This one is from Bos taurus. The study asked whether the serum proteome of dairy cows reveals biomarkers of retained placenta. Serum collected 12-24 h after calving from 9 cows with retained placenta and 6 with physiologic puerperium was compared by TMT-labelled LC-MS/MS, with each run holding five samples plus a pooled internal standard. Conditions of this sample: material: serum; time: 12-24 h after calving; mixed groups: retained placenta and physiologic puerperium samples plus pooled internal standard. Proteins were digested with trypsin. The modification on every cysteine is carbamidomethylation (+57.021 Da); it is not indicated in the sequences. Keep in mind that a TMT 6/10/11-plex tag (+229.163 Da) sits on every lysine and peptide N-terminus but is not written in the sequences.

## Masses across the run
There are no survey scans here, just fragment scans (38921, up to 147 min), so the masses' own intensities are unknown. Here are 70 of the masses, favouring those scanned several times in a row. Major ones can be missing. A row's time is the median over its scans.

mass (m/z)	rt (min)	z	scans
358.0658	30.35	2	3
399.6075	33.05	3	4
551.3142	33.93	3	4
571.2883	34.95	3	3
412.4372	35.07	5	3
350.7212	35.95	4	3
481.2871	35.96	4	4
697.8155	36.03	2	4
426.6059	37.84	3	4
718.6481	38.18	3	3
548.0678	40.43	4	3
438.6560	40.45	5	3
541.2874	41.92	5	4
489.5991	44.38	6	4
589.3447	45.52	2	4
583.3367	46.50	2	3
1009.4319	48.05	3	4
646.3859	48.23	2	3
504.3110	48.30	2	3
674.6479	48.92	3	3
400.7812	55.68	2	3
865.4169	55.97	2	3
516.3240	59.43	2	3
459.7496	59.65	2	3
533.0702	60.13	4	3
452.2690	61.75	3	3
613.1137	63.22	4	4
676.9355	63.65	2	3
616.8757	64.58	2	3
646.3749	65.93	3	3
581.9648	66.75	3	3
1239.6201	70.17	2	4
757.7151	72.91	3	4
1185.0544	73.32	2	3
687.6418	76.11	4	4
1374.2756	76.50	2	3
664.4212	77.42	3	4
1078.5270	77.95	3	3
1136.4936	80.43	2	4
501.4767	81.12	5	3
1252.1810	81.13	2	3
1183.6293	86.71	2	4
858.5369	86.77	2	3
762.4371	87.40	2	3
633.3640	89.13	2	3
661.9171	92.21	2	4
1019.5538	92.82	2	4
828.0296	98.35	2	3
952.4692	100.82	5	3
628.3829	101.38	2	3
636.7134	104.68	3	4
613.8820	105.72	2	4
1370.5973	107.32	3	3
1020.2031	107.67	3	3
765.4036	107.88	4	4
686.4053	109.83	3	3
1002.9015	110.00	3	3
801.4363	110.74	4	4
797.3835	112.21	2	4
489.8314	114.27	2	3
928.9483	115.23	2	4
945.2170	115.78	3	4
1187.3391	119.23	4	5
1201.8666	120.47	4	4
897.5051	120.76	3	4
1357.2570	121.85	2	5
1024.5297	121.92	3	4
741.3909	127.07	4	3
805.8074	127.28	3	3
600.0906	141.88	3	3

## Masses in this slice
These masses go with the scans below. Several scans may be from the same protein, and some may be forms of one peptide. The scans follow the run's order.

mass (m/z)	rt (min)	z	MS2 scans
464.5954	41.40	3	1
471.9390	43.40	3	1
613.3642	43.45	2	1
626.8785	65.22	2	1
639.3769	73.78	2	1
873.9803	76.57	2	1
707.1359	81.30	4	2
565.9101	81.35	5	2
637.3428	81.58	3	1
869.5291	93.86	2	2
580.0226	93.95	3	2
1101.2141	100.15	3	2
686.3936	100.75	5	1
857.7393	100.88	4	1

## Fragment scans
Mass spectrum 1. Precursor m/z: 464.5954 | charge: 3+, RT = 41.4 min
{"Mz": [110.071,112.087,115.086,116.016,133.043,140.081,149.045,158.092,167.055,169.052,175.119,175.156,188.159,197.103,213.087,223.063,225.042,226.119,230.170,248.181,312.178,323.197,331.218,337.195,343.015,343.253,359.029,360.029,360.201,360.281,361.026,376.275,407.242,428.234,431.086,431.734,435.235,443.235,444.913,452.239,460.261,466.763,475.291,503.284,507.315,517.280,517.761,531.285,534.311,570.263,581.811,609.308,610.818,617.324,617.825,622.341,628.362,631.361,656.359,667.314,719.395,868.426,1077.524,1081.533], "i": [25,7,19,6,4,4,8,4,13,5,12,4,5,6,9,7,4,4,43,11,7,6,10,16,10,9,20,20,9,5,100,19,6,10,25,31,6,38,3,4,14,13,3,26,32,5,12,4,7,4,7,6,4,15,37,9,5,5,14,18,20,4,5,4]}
Top hit: TEGRPDMK (99%)
Source protein: Apolipoprotein M (APOM, F1MYX2)
Ions assigned: 230.170 [cleaved tag]; 443.235 [b6(2+)]; 507.315 [y2]; 719.395 [y4]; 376.275 [y1]; 337.195 [b4(2+)]; 460.261 [b2]; 656.359 [b4-17]; 466.763 [y6(2+)]; 331.218 [b1]; 622.341 [y3]; 360.201 [y4(2+)]; 112.087 [imm. R-17]; 517.280 [b3]; 531.285 [y7(2+)]

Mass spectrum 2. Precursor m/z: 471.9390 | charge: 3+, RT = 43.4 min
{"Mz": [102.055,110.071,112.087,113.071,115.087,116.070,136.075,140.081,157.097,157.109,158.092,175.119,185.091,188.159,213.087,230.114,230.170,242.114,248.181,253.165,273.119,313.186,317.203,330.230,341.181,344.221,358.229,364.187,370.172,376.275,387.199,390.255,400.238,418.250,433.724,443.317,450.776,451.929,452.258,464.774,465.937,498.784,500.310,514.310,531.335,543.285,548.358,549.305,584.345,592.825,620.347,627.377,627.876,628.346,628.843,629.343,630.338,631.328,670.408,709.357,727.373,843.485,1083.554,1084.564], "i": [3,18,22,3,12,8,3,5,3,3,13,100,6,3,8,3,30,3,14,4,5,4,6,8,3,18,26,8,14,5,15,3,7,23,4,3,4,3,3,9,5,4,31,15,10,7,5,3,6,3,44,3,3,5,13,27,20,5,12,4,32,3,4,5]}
Top hit: STIRPSGVPDR (99%)
Source protein: Ig lamda chain variable region (A0A6B9SBP8)
Ions assigned: 175.119 [y1]; 620.347 [b10(2+)]; 727.373 [y7]; 230.170 [cleaved tag]; 418.250 [b2]; 112.087 [imm. R-17]; 344.221 [b4(2+)]; 514.310 [b8(2+)]; 387.199 [y3]; 370.172 [y3-17]; 158.092 [y1-17]; 670.408 [b4-17]; 531.335 [b3]; 464.774 [b7(2+)]; 213.087 [internal PD]; 364.187 [y7(2+)]; 543.285 [y5]; 400.238 [b2-18]; 185.091 [internal PS]; 317.203 [b1]; 273.119 [y2-17]; 465.937 [prec-18(3+)]; 498.784 [y9(2+)]; 433.724 [y8-17(2+)]; 709.357 [y7-18]; 341.181 [internal PSGV]; 157.097 [internal GV]; 549.305 [y10(2+)]; 390.255 [a2]; 242.114 [internal PSG]; 157.109 [y1-18]

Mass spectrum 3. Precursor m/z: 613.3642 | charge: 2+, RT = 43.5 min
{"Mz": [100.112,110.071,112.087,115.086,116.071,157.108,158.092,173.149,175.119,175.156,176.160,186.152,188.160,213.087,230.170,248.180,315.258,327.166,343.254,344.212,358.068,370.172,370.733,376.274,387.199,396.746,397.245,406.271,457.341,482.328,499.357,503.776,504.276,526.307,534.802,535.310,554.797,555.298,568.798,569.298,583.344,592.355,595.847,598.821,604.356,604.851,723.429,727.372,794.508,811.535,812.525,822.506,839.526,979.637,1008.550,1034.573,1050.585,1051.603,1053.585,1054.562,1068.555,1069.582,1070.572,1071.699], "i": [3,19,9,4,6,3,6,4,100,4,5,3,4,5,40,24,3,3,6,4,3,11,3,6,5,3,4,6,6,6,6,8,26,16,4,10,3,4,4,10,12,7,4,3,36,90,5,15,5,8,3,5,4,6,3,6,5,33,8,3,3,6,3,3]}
Against scan 2, the neutral mass is about 188.08 Da lighter. Recurring here: scan 2's y1, y3 and y7. Shifted by that mass, divided by the ion's charge: that scan's b3 to 343.254 (b1 here), b7(2+) to 370.733 (b5(2+) here), b10(2+) to 526.307 (b8(2+) here).
Top hit: IRPSGVPDR (95%)
Source protein: Ig lamda chain variable region (A0A6B9SBP8)
Ions assigned: 175.119 [y1]; 604.851 [prec-17(2+)]; 230.170 [cleaved tag]; 604.356 [prec-18(2+)]; 1051.603 [b8]; 526.307 [b8(2+)]; 727.372 [y7]; 370.172 [y3-17]; 112.087 [imm. R-17]; 811.535 [a6]; 158.092 [y1-17]; 499.357 [b2]; 343.254 [b1]; 1034.573 [b8-17]; 482.328 [b2-17]; 387.199 [y3]; 213.087 [internal PD]; 723.429 [b5-17]; 822.506 [b6-17]; 839.526 [b6]; 315.258 [a1]; 370.733 [b5(2+)]; 157.108 [y1-18]

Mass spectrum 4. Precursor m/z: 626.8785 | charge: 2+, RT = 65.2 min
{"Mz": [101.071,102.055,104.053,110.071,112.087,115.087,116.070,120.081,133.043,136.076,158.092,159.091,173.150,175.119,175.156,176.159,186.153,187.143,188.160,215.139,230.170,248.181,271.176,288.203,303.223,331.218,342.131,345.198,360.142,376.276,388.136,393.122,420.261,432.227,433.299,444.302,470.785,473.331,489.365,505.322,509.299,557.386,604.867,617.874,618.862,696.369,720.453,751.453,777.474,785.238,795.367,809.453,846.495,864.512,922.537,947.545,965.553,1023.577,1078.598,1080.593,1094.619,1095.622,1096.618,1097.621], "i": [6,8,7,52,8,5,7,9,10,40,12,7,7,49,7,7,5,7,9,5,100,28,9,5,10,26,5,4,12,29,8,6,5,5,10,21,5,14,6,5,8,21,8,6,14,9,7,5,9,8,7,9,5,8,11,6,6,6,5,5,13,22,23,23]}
Top hit: TIIYGSTIR (99%)
Source protein: Ig lamda chain variable region (A0A6B9SBP8)
Ions assigned: 230.170 [cleaved tag]; 175.119 [y1]; 136.076 [imm. Y]; 331.218 [b1]; 557.386 [b3]; 444.302 [b2]; 158.092 [y1-17]; 922.537 [y8]; 303.223 [a1]; 809.453 [y7]; 696.369 [y6]; 777.474 [b5]; 271.176 [y2-17]; 864.512 [b6]; 112.087 [imm. R-17]; 720.453 [b4]; 617.874 [prec-18(2+)]; 947.545 [b7-18]; 965.553 [b7]; 288.203 [y2]; 846.495 [b6-18]

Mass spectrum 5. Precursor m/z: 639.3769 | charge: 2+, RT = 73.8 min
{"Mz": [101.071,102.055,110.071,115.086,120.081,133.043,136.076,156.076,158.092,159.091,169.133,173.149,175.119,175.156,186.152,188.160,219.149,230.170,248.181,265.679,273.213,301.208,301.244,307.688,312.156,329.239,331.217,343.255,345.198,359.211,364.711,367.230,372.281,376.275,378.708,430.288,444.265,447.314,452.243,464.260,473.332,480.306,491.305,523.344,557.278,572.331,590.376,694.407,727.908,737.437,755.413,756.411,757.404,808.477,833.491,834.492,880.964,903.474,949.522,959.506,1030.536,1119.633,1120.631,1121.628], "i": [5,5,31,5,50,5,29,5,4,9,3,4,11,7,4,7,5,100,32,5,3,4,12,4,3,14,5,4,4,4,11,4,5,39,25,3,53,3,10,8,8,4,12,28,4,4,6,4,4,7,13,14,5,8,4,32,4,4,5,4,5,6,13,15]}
Top hit: VDPVN(+0.98)FK (95%)
Source protein: Hemoglobin subunit alpha (HBA, P01966) (or a close relative)
Ions assigned: 230.170 [cleaved tag]; 444.265 [b2]; 120.081 [imm. F]; 376.275 [y1]; 834.492 [y5]; 523.344 [y2]; 329.239 [b1]; 755.413 [b5]; 301.244 [a1]; 737.437 [y4]; 949.522 [y6]; 312.156 [internal DPV]

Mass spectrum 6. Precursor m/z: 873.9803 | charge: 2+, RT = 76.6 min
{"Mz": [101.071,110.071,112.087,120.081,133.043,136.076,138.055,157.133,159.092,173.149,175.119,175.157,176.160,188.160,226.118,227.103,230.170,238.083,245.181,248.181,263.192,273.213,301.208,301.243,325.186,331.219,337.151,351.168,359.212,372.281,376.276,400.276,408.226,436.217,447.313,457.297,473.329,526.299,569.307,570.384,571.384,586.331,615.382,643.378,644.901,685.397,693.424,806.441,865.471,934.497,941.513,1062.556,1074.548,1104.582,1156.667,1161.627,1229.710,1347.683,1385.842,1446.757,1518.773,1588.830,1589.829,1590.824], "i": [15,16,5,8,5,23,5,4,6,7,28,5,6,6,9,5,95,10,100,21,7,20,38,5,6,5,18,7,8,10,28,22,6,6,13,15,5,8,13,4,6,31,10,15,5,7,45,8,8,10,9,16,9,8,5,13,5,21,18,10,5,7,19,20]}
Top hit: AVGWYQQVPGSGLR (99%)
Source protein: Ig lamda chain variable region (A0A6B9SBP8)
Ions assigned: 230.170 [cleaved tag]; 301.208 [b1]; 586.331 [y6]; 175.119 [y1]; 136.076 [imm. Y]; 400.276 [b2]; 1347.683 [y12]; 273.213 [a1]; 1062.556 [b7]; 457.297 [b3]; 101.071 [imm. Q]; 643.378 [b4]; 1161.627 [b8]; 569.307 [y6-17]; 1446.757 [y13]; 934.497 [b6]; 615.382 [a4]; 372.281 [a2]; 941.513 [y9]; 1104.582 [y10]; 806.441 [b5]; 865.471 [prec-17(2+)]; 685.397 [y7]; 325.186 [internal QVP]; 159.092 [imm. W]; 112.087 [imm. R-17]

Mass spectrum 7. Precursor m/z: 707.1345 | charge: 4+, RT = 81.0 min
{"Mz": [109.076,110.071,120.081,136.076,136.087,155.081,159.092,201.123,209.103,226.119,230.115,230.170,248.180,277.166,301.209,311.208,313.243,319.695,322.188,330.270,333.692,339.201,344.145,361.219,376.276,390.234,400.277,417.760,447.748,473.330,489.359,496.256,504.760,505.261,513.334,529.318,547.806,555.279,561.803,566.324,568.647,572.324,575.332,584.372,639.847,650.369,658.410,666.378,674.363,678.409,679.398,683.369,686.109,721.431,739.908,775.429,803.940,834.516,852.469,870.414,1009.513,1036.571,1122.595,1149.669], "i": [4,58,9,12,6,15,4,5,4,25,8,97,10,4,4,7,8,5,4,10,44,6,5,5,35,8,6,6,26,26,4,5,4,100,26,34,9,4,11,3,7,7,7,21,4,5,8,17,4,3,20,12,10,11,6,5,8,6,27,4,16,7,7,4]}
Top hit: AVEHLDDLPGALSELSDLHAHK (99%)
Source protein: Hemoglobin subunit alpha (HBA, P01966) (or a close relative)
Ions assigned: 505.261 [b7(2+)]; 230.170 [cleaved tag]; 110.071 [imm. H]; 333.692 [b4(2+)]; 376.276 [y1]; 529.318 [b3]; 852.469 [y14(2+)]; 447.748 [b6(2+)]; 513.334 [y2]; 226.119 [internal PGA]; 584.372 [y3]; 666.378 [b4]; 1009.513 [b7]; 155.081 [internal PG]; 683.369 [y10(2+)]; 721.431 [y4]; 561.803 [b8(2+)]; 390.234 [b5(2+)]; 803.940 [y13(2+)]; 1036.571 [y7]; 568.647 [y14(3+)]; 1122.595 [b8]; 575.332 [y8(2+)]; 339.201 [internal LPGA]; 834.516 [y5]; 400.277 [b2]; 739.908 [y11(2+)]; 417.760 [y5(2+)]; 361.219 [y4(2+)]; 775.429 [y12(2+)]; 496.256 [b7-18(2+)]; 344.145 [internal LDD]; 201.123 [internal LS]; 674.363 [b11(2+)]; 322.188 [internal LHA]; 301.209 [b1]; 555.279 [internal PGALSE]; 209.103 [internal HA]; 566.324 [y8-18(2+)]

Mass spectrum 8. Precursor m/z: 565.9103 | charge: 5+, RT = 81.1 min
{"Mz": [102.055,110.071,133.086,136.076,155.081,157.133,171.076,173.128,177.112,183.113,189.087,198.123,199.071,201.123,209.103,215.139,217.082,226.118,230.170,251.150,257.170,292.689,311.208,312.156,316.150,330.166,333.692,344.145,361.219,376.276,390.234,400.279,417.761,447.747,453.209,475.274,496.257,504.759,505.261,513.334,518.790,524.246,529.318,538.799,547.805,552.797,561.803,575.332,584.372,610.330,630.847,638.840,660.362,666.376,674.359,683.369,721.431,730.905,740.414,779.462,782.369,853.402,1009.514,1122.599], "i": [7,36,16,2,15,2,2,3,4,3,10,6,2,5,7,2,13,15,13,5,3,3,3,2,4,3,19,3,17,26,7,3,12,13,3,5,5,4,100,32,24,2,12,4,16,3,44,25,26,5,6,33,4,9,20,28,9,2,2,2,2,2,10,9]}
Same neutral mass as scan 7, at another charge and at about the same time. The peaks in common include that scan's y1, y2, y3, y4, y4(2+), y5(2+), y8(2+) and y10(2+).
Top hit: AVEHLDDLPGALSELSDLHAHK (99%)
Source protein: Hemoglobin subunit alpha (HBA, P01966) (or a close relative)
Ions assigned: 505.261 [b7(2+)]; 561.803 [b8(2+)]; 110.071 [imm. H]; 638.840 [b10(2+)]; 513.334 [y2]; 683.369 [y10(2+)]; 376.276 [y1]; 584.372 [y3]; 575.332 [y8(2+)]; 518.790 [y7(2+)]; 674.359 [b11(2+)]; 333.692 [b4(2+)]; 361.219 [y4(2+)]; 155.081 [internal PG]; 226.118 [internal PGA]; 447.747 [b6(2+)]; 217.082 [internal SE]; 230.170 [cleaved tag]; 417.761 [y5(2+)]; 529.318 [b3]; 189.087 [internal SE-28]; 1009.514 [b7]; 1122.599 [b8]; 666.376 [b4]; 721.431 [y4]; 102.055 [imm. E]; 390.234 [b5(2+)]; 209.103 [internal HA]; 630.847 [y9-18(2+)]; 610.330 [b9(2+)]; 496.257 [b7-18(2+)]; 251.150 [internal HL]; 475.274 [y6(2+)]; 201.123 [internal LS]; 316.150 [internal LSD]; 183.113 [internal LS-18]; 292.689 [y3(2+)]; 173.128 [internal LS-28]; 552.797 [b8-18(2+)]; 453.209 [internal SDLH]; 344.145 [internal LDD]; 330.166 [internal LSE]; 257.170 [y2(2+)]; 400.279 [b2]; 199.071 [internal SE-18]; 312.156 [internal LSE-18]; 779.462 [b5]; 730.905 [b12(2+)]

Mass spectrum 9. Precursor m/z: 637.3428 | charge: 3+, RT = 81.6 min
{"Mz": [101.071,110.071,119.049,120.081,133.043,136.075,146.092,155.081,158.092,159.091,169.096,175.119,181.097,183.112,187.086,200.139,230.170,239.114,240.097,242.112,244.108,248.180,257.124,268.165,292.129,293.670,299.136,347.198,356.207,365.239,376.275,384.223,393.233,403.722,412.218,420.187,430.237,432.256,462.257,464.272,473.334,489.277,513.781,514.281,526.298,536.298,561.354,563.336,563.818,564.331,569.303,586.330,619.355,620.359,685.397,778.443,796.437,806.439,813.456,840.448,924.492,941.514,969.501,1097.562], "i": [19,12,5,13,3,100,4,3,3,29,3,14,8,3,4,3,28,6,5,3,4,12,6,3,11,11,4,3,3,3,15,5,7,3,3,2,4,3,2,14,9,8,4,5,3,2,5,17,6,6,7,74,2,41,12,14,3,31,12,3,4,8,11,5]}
Against scan 6, the neutral mass is about 163.06 Da heavier. Recurring here: scan 6's y1, y6, y7 and y9. Shifted by that mass: that scan's b1 to 464.272 (b2 here), b2 to 563.336 (b3 here), b3 to 620.359 (b4 here), b4 to 806.439 (b5 here), b5 to 969.501 (b6 here).
Top hit: YAVGWYQQVPGSGLR (99%)
Source protein: Ig lamda chain variable region (A0A6B9SBP8)
Ions assigned: 136.075 [imm. Y]; 586.330 [y6]; 620.359 [b4]; 806.439 [b5]; 159.091 [imm. W]; 230.170 [cleaved tag]; 101.071 [imm. Q]; 563.336 [b3]; 778.443 [a5]; 464.272 [b2]; 175.119 [y1]; 685.397 [y7]; 813.456 [y8]; 969.501 [b6]; 292.129 [internal YQ]; 293.670 [y6(2+)]; 941.514 [y9]; 489.277 [y5]; 393.233 [b1]; 569.303 [y6-17]; 257.124 [internal QQ]; 1097.562 [b7]; 244.108 [internal GW]; 299.136 [internal PGSG]; 924.492 [y9-17]; 158.092 [y1-17]; 796.437 [y8-17]; 155.081 [internal PG]; 412.218 [internal PGSGL]; 242.112 [internal PGS]; 432.256 [y4]; 365.239 [a1]; 420.187 [internal YQQ]; 462.257 [y9-18(2+)]

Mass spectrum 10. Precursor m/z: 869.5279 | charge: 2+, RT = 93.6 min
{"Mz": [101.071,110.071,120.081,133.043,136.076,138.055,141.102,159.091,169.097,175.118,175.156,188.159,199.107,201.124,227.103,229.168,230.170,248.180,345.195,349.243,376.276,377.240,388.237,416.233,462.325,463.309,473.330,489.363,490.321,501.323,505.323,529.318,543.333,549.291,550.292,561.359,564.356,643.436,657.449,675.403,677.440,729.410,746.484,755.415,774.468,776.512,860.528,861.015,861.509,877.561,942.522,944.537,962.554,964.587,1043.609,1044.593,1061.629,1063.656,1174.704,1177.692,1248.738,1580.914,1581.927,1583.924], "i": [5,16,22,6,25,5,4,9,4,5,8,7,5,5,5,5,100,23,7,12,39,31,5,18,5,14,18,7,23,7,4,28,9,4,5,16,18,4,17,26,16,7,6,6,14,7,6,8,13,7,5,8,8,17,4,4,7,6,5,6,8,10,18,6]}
Top hit: FLANVSTVLTSK (99%)
Source protein: Hemoglobin subunit alpha (HBA, P01966) (or a close relative)
Ions assigned: 230.170 [cleaved tag]; 376.276 [y1]; 377.240 [b1]; 675.403 [b4]; 490.321 [b2]; 120.081 [imm. F]; 564.356 [y3]; 964.587 [y7]; 677.440 [y4]; 561.359 [b3]; 463.309 [y2]; 774.468 [b5]; 861.509 [b6]; 349.243 [a1]; 861.015 [prec-17(2+)]; 1248.738 [y10]; 944.537 [b7-18]; 962.554 [b7]; 776.512 [y5]; 1061.629 [b8]; 877.561 [y6]; 860.528 [prec-18(2+)]; 1177.692 [y9]; 1063.656 [y8]; 462.325 [a2]; 1174.704 [b9]; 201.124 [internal TV]; 1044.593 [b8-17]; 1043.609 [b8-18]

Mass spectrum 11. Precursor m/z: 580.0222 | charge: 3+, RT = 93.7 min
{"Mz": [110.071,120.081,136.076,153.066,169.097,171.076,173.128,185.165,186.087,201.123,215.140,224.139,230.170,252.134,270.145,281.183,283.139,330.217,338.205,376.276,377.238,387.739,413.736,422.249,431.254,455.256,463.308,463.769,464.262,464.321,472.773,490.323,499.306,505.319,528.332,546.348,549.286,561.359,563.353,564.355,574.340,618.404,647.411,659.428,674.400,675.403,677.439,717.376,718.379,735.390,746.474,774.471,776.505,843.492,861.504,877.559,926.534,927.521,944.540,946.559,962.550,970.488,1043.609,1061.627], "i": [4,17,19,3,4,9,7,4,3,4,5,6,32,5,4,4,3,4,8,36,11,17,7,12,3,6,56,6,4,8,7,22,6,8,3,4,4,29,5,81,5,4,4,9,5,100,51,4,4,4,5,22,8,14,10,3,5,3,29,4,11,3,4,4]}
The same neutral mass as scan 10, in a different charge state and at about the same time. Shared peaks include scan 10's b7, b8, y1, y2, y3, y4, y5 and y6.
Top hit: FLANVSTVLTSK (99%)
Source protein: Hemoglobin subunit alpha (HBA, P01966) (or a close relative)
Ions assigned: 675.403 [b4]; 564.355 [y3]; 463.308 [y2]; 677.439 [y4]; 376.276 [y1]; 230.170 [cleaved tag]; 561.359 [b3]; 944.540 [b7-18]; 774.471 [b5]; 490.323 [b2]; 120.081 [imm. F]; 843.492 [b6-18]; 962.550 [b7]; 377.238 [b1]; 861.504 [b6]; 659.428 [y4-18]; 776.505 [y5]; 173.128 [internal TV-28]; 746.474 [a5]; 215.140 [internal LT]; 647.411 [a4]; 330.217 [y4-18(2+)]; 1043.609 [b8-18]; 1061.627 [b8]; 201.123 [internal TV]; 546.348 [y3-18]; 186.087 [internal AN]; 877.559 [y6]

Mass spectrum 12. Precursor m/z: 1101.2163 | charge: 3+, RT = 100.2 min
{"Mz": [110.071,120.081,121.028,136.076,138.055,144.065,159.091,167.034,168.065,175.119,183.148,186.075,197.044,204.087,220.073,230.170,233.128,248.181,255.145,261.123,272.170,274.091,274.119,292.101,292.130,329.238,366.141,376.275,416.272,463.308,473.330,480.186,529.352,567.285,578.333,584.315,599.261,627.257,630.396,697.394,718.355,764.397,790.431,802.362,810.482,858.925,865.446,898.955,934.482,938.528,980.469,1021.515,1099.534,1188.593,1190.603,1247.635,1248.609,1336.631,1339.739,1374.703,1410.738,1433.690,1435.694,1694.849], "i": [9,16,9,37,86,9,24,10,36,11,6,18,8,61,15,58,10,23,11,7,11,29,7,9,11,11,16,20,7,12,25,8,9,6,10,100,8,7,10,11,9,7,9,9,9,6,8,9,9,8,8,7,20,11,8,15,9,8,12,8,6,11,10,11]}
Top hit: VSITCSGSNNNIGSYAVGWYQQVPGSGLR isolated at M+1 (70%)
Source protein: Ig lamda chain variable region (A0A6B9SBP8), if the peptide is right
Ions assigned: 230.170 [cleaved tag]; 136.076 [imm. Y]; 159.091 [imm. W]; 175.119 [y1]; 329.238 [b1]; 630.396 [b4]; 529.352 [b3]; 790.431 [b5]; 934.482 [b7]; 1021.515 [b8]; 416.272 [b2]

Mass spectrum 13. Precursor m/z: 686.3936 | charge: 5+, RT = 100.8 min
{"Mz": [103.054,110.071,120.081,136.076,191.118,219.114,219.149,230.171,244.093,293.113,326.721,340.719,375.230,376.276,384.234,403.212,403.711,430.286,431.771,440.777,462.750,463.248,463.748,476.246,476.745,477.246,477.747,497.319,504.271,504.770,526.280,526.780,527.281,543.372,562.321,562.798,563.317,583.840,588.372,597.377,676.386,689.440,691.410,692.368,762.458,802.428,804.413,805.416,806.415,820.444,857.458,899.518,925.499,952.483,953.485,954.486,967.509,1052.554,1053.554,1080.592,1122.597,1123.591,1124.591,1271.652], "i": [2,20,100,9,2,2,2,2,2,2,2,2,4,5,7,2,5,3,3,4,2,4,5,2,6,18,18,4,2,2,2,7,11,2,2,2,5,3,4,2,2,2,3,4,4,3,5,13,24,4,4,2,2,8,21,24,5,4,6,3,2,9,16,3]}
Top hit: LLSHSLLVTLASHLPSDFTPAVHASLDK (90%)
Source protein: Hemoglobin subunit alpha (HBA, P01966) (or a close relative)
Ions assigned: 120.081 [imm. F]; 110.071 [imm. H]; 384.234 [b5(2+)]; 376.276 [y1]; 497.319 [b7(2+)]; 440.777 [b6(2+)]; 375.230 [b5-18(2+)]; 857.458 [y14(2+)]; 588.372 [b9-18(2+)]; 762.458 [y5]; 1052.554 [y18-18(2+)]; 431.771 [b6-18(2+)]; 583.840 [y9(2+)]; 899.518 [y6]; 340.719 [b4(2+)]; 543.372 [b3]; 230.171 [cleaved tag]; 597.377 [b9(2+)]; 689.440 [b11(2+)]

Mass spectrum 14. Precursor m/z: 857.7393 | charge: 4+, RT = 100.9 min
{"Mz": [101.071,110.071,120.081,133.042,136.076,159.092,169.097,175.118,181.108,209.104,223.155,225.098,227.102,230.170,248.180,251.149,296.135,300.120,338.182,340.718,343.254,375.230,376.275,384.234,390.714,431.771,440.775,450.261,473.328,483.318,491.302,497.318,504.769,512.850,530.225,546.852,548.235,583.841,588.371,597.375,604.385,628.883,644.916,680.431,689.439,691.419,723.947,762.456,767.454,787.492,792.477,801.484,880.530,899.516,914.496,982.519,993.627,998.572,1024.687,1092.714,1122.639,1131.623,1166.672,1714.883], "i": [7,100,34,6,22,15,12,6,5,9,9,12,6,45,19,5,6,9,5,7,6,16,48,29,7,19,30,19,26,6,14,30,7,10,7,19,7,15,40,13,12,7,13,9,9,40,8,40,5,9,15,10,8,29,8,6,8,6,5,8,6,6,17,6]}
The same neutral mass as scan 13, in a different charge state and at about the same time. Recurring here: that scan's b6(2+), b7(2+), b9(2+), b11(2+), y1, y5, y6 and y9(2+).
Top hit: LLSHSLLVTLASHLPSDFTPAVHASLDK (99%)
Source protein: Hemoglobin subunit alpha (HBA, P01966) (or a close relative)
Ions assigned: 110.071 [imm. H]; 376.275 [y1]; 230.170 [cleaved tag]; 588.371 [b9-18(2+)]; 691.419 [y4]; 762.456 [y5]; 120.081 [imm. F]; 440.775 [b6(2+)]; 497.318 [b7(2+)]; 384.234 [b5(2+)]; 899.516 [y6]; 450.261 [y6(2+)]; 431.771 [b6-18(2+)]; 546.852 [b8(2+)]; 1166.672 [y9]; 375.230 [b5-18(2+)]; 583.841 [y9(2+)]; 792.477 [b13-18(2+)]; 491.302 [y2]; 644.916 [b10-18(2+)]; 597.375 [b9(2+)]; 604.385 [y3]; 225.098 [internal SH]; 169.097 [internal PA]; 801.484 [b13(2+)]; 209.104 [internal HA]; 300.120 [internal PSD]; 689.439 [b11(2+)]; 680.431 [b4]; 223.155 [internal HL-28]; 993.627 [b7]; 723.947 [b12-18(2+)]; 548.235 [internal PSDFT]; 340.718 [b4(2+)]; 1122.639 [b19-18(2+)]; 296.135 [internal ASH]; 343.254 [b1]; 998.572 [y7]; 982.519 [y16(2+)]; 181.108 [internal HA-28]; 338.182 [internal LSH]; 251.149 [internal HL]; 767.454 [b5]

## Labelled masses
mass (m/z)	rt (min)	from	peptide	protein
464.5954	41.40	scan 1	TEGRPDMK	APOM
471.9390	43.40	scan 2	STIRPSGVPDR	Ig lamda chain variable region (A0A6B9SBP8)
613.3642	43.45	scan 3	IRPSGVPDR	Ig lamda chain variable region (A0A6B9SBP8)
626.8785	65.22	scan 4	TIIYGSTIR	Ig lamda chain variable region (A0A6B9SBP8)
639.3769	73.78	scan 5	VDPVN(+0.98)FK	HBA (or a close relative)
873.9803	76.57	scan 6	AVGWYQQVPGSGLR	Ig lamda chain variable region (A0A6B9SBP8)
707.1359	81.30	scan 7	AVEHLDDLPGALSELSDLHAHK	HBA (or a close relative)
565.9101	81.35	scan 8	AVEHLDDLPGALSELSDLHAHK	HBA (or a close relative)
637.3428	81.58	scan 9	YAVGWYQQVPGSGLR	Ig lamda chain variable region (A0A6B9SBP8)
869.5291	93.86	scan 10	FLANVSTVLTSK	HBA (or a close relative)
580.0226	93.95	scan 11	FLANVSTVLTSK	HBA (or a close relative)
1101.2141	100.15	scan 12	VSITCSGSNNNIGSYAVGWYQQVPGSGLR isolated at M+1 (uncertain)	Ig lamda chain variable region (A0A6B9SBP8), if the peptide is right
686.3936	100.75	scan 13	LLSHSLLVTLASHLPSDFTPAVHASLDK	HBA (or a close relative)
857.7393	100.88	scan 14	LLSHSLLVTLASHLPSDFTPAVHASLDK	HBA (or a close relative)

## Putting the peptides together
- Scans 2, 3, 4, 6 and 9: 5 peptides of Ig lamda chain variable region (A0A6B9SBP8). These scans cover residues 34-64 of its 113 residues. Scan 12 may belong here too.
- Scans 5, 7, 8, 10, 11, 13 and 14: 4 peptides of Hemoglobin subunit alpha (HBA, P01966). These scans cover residues 70-91 and 94-140 of its 142 residues.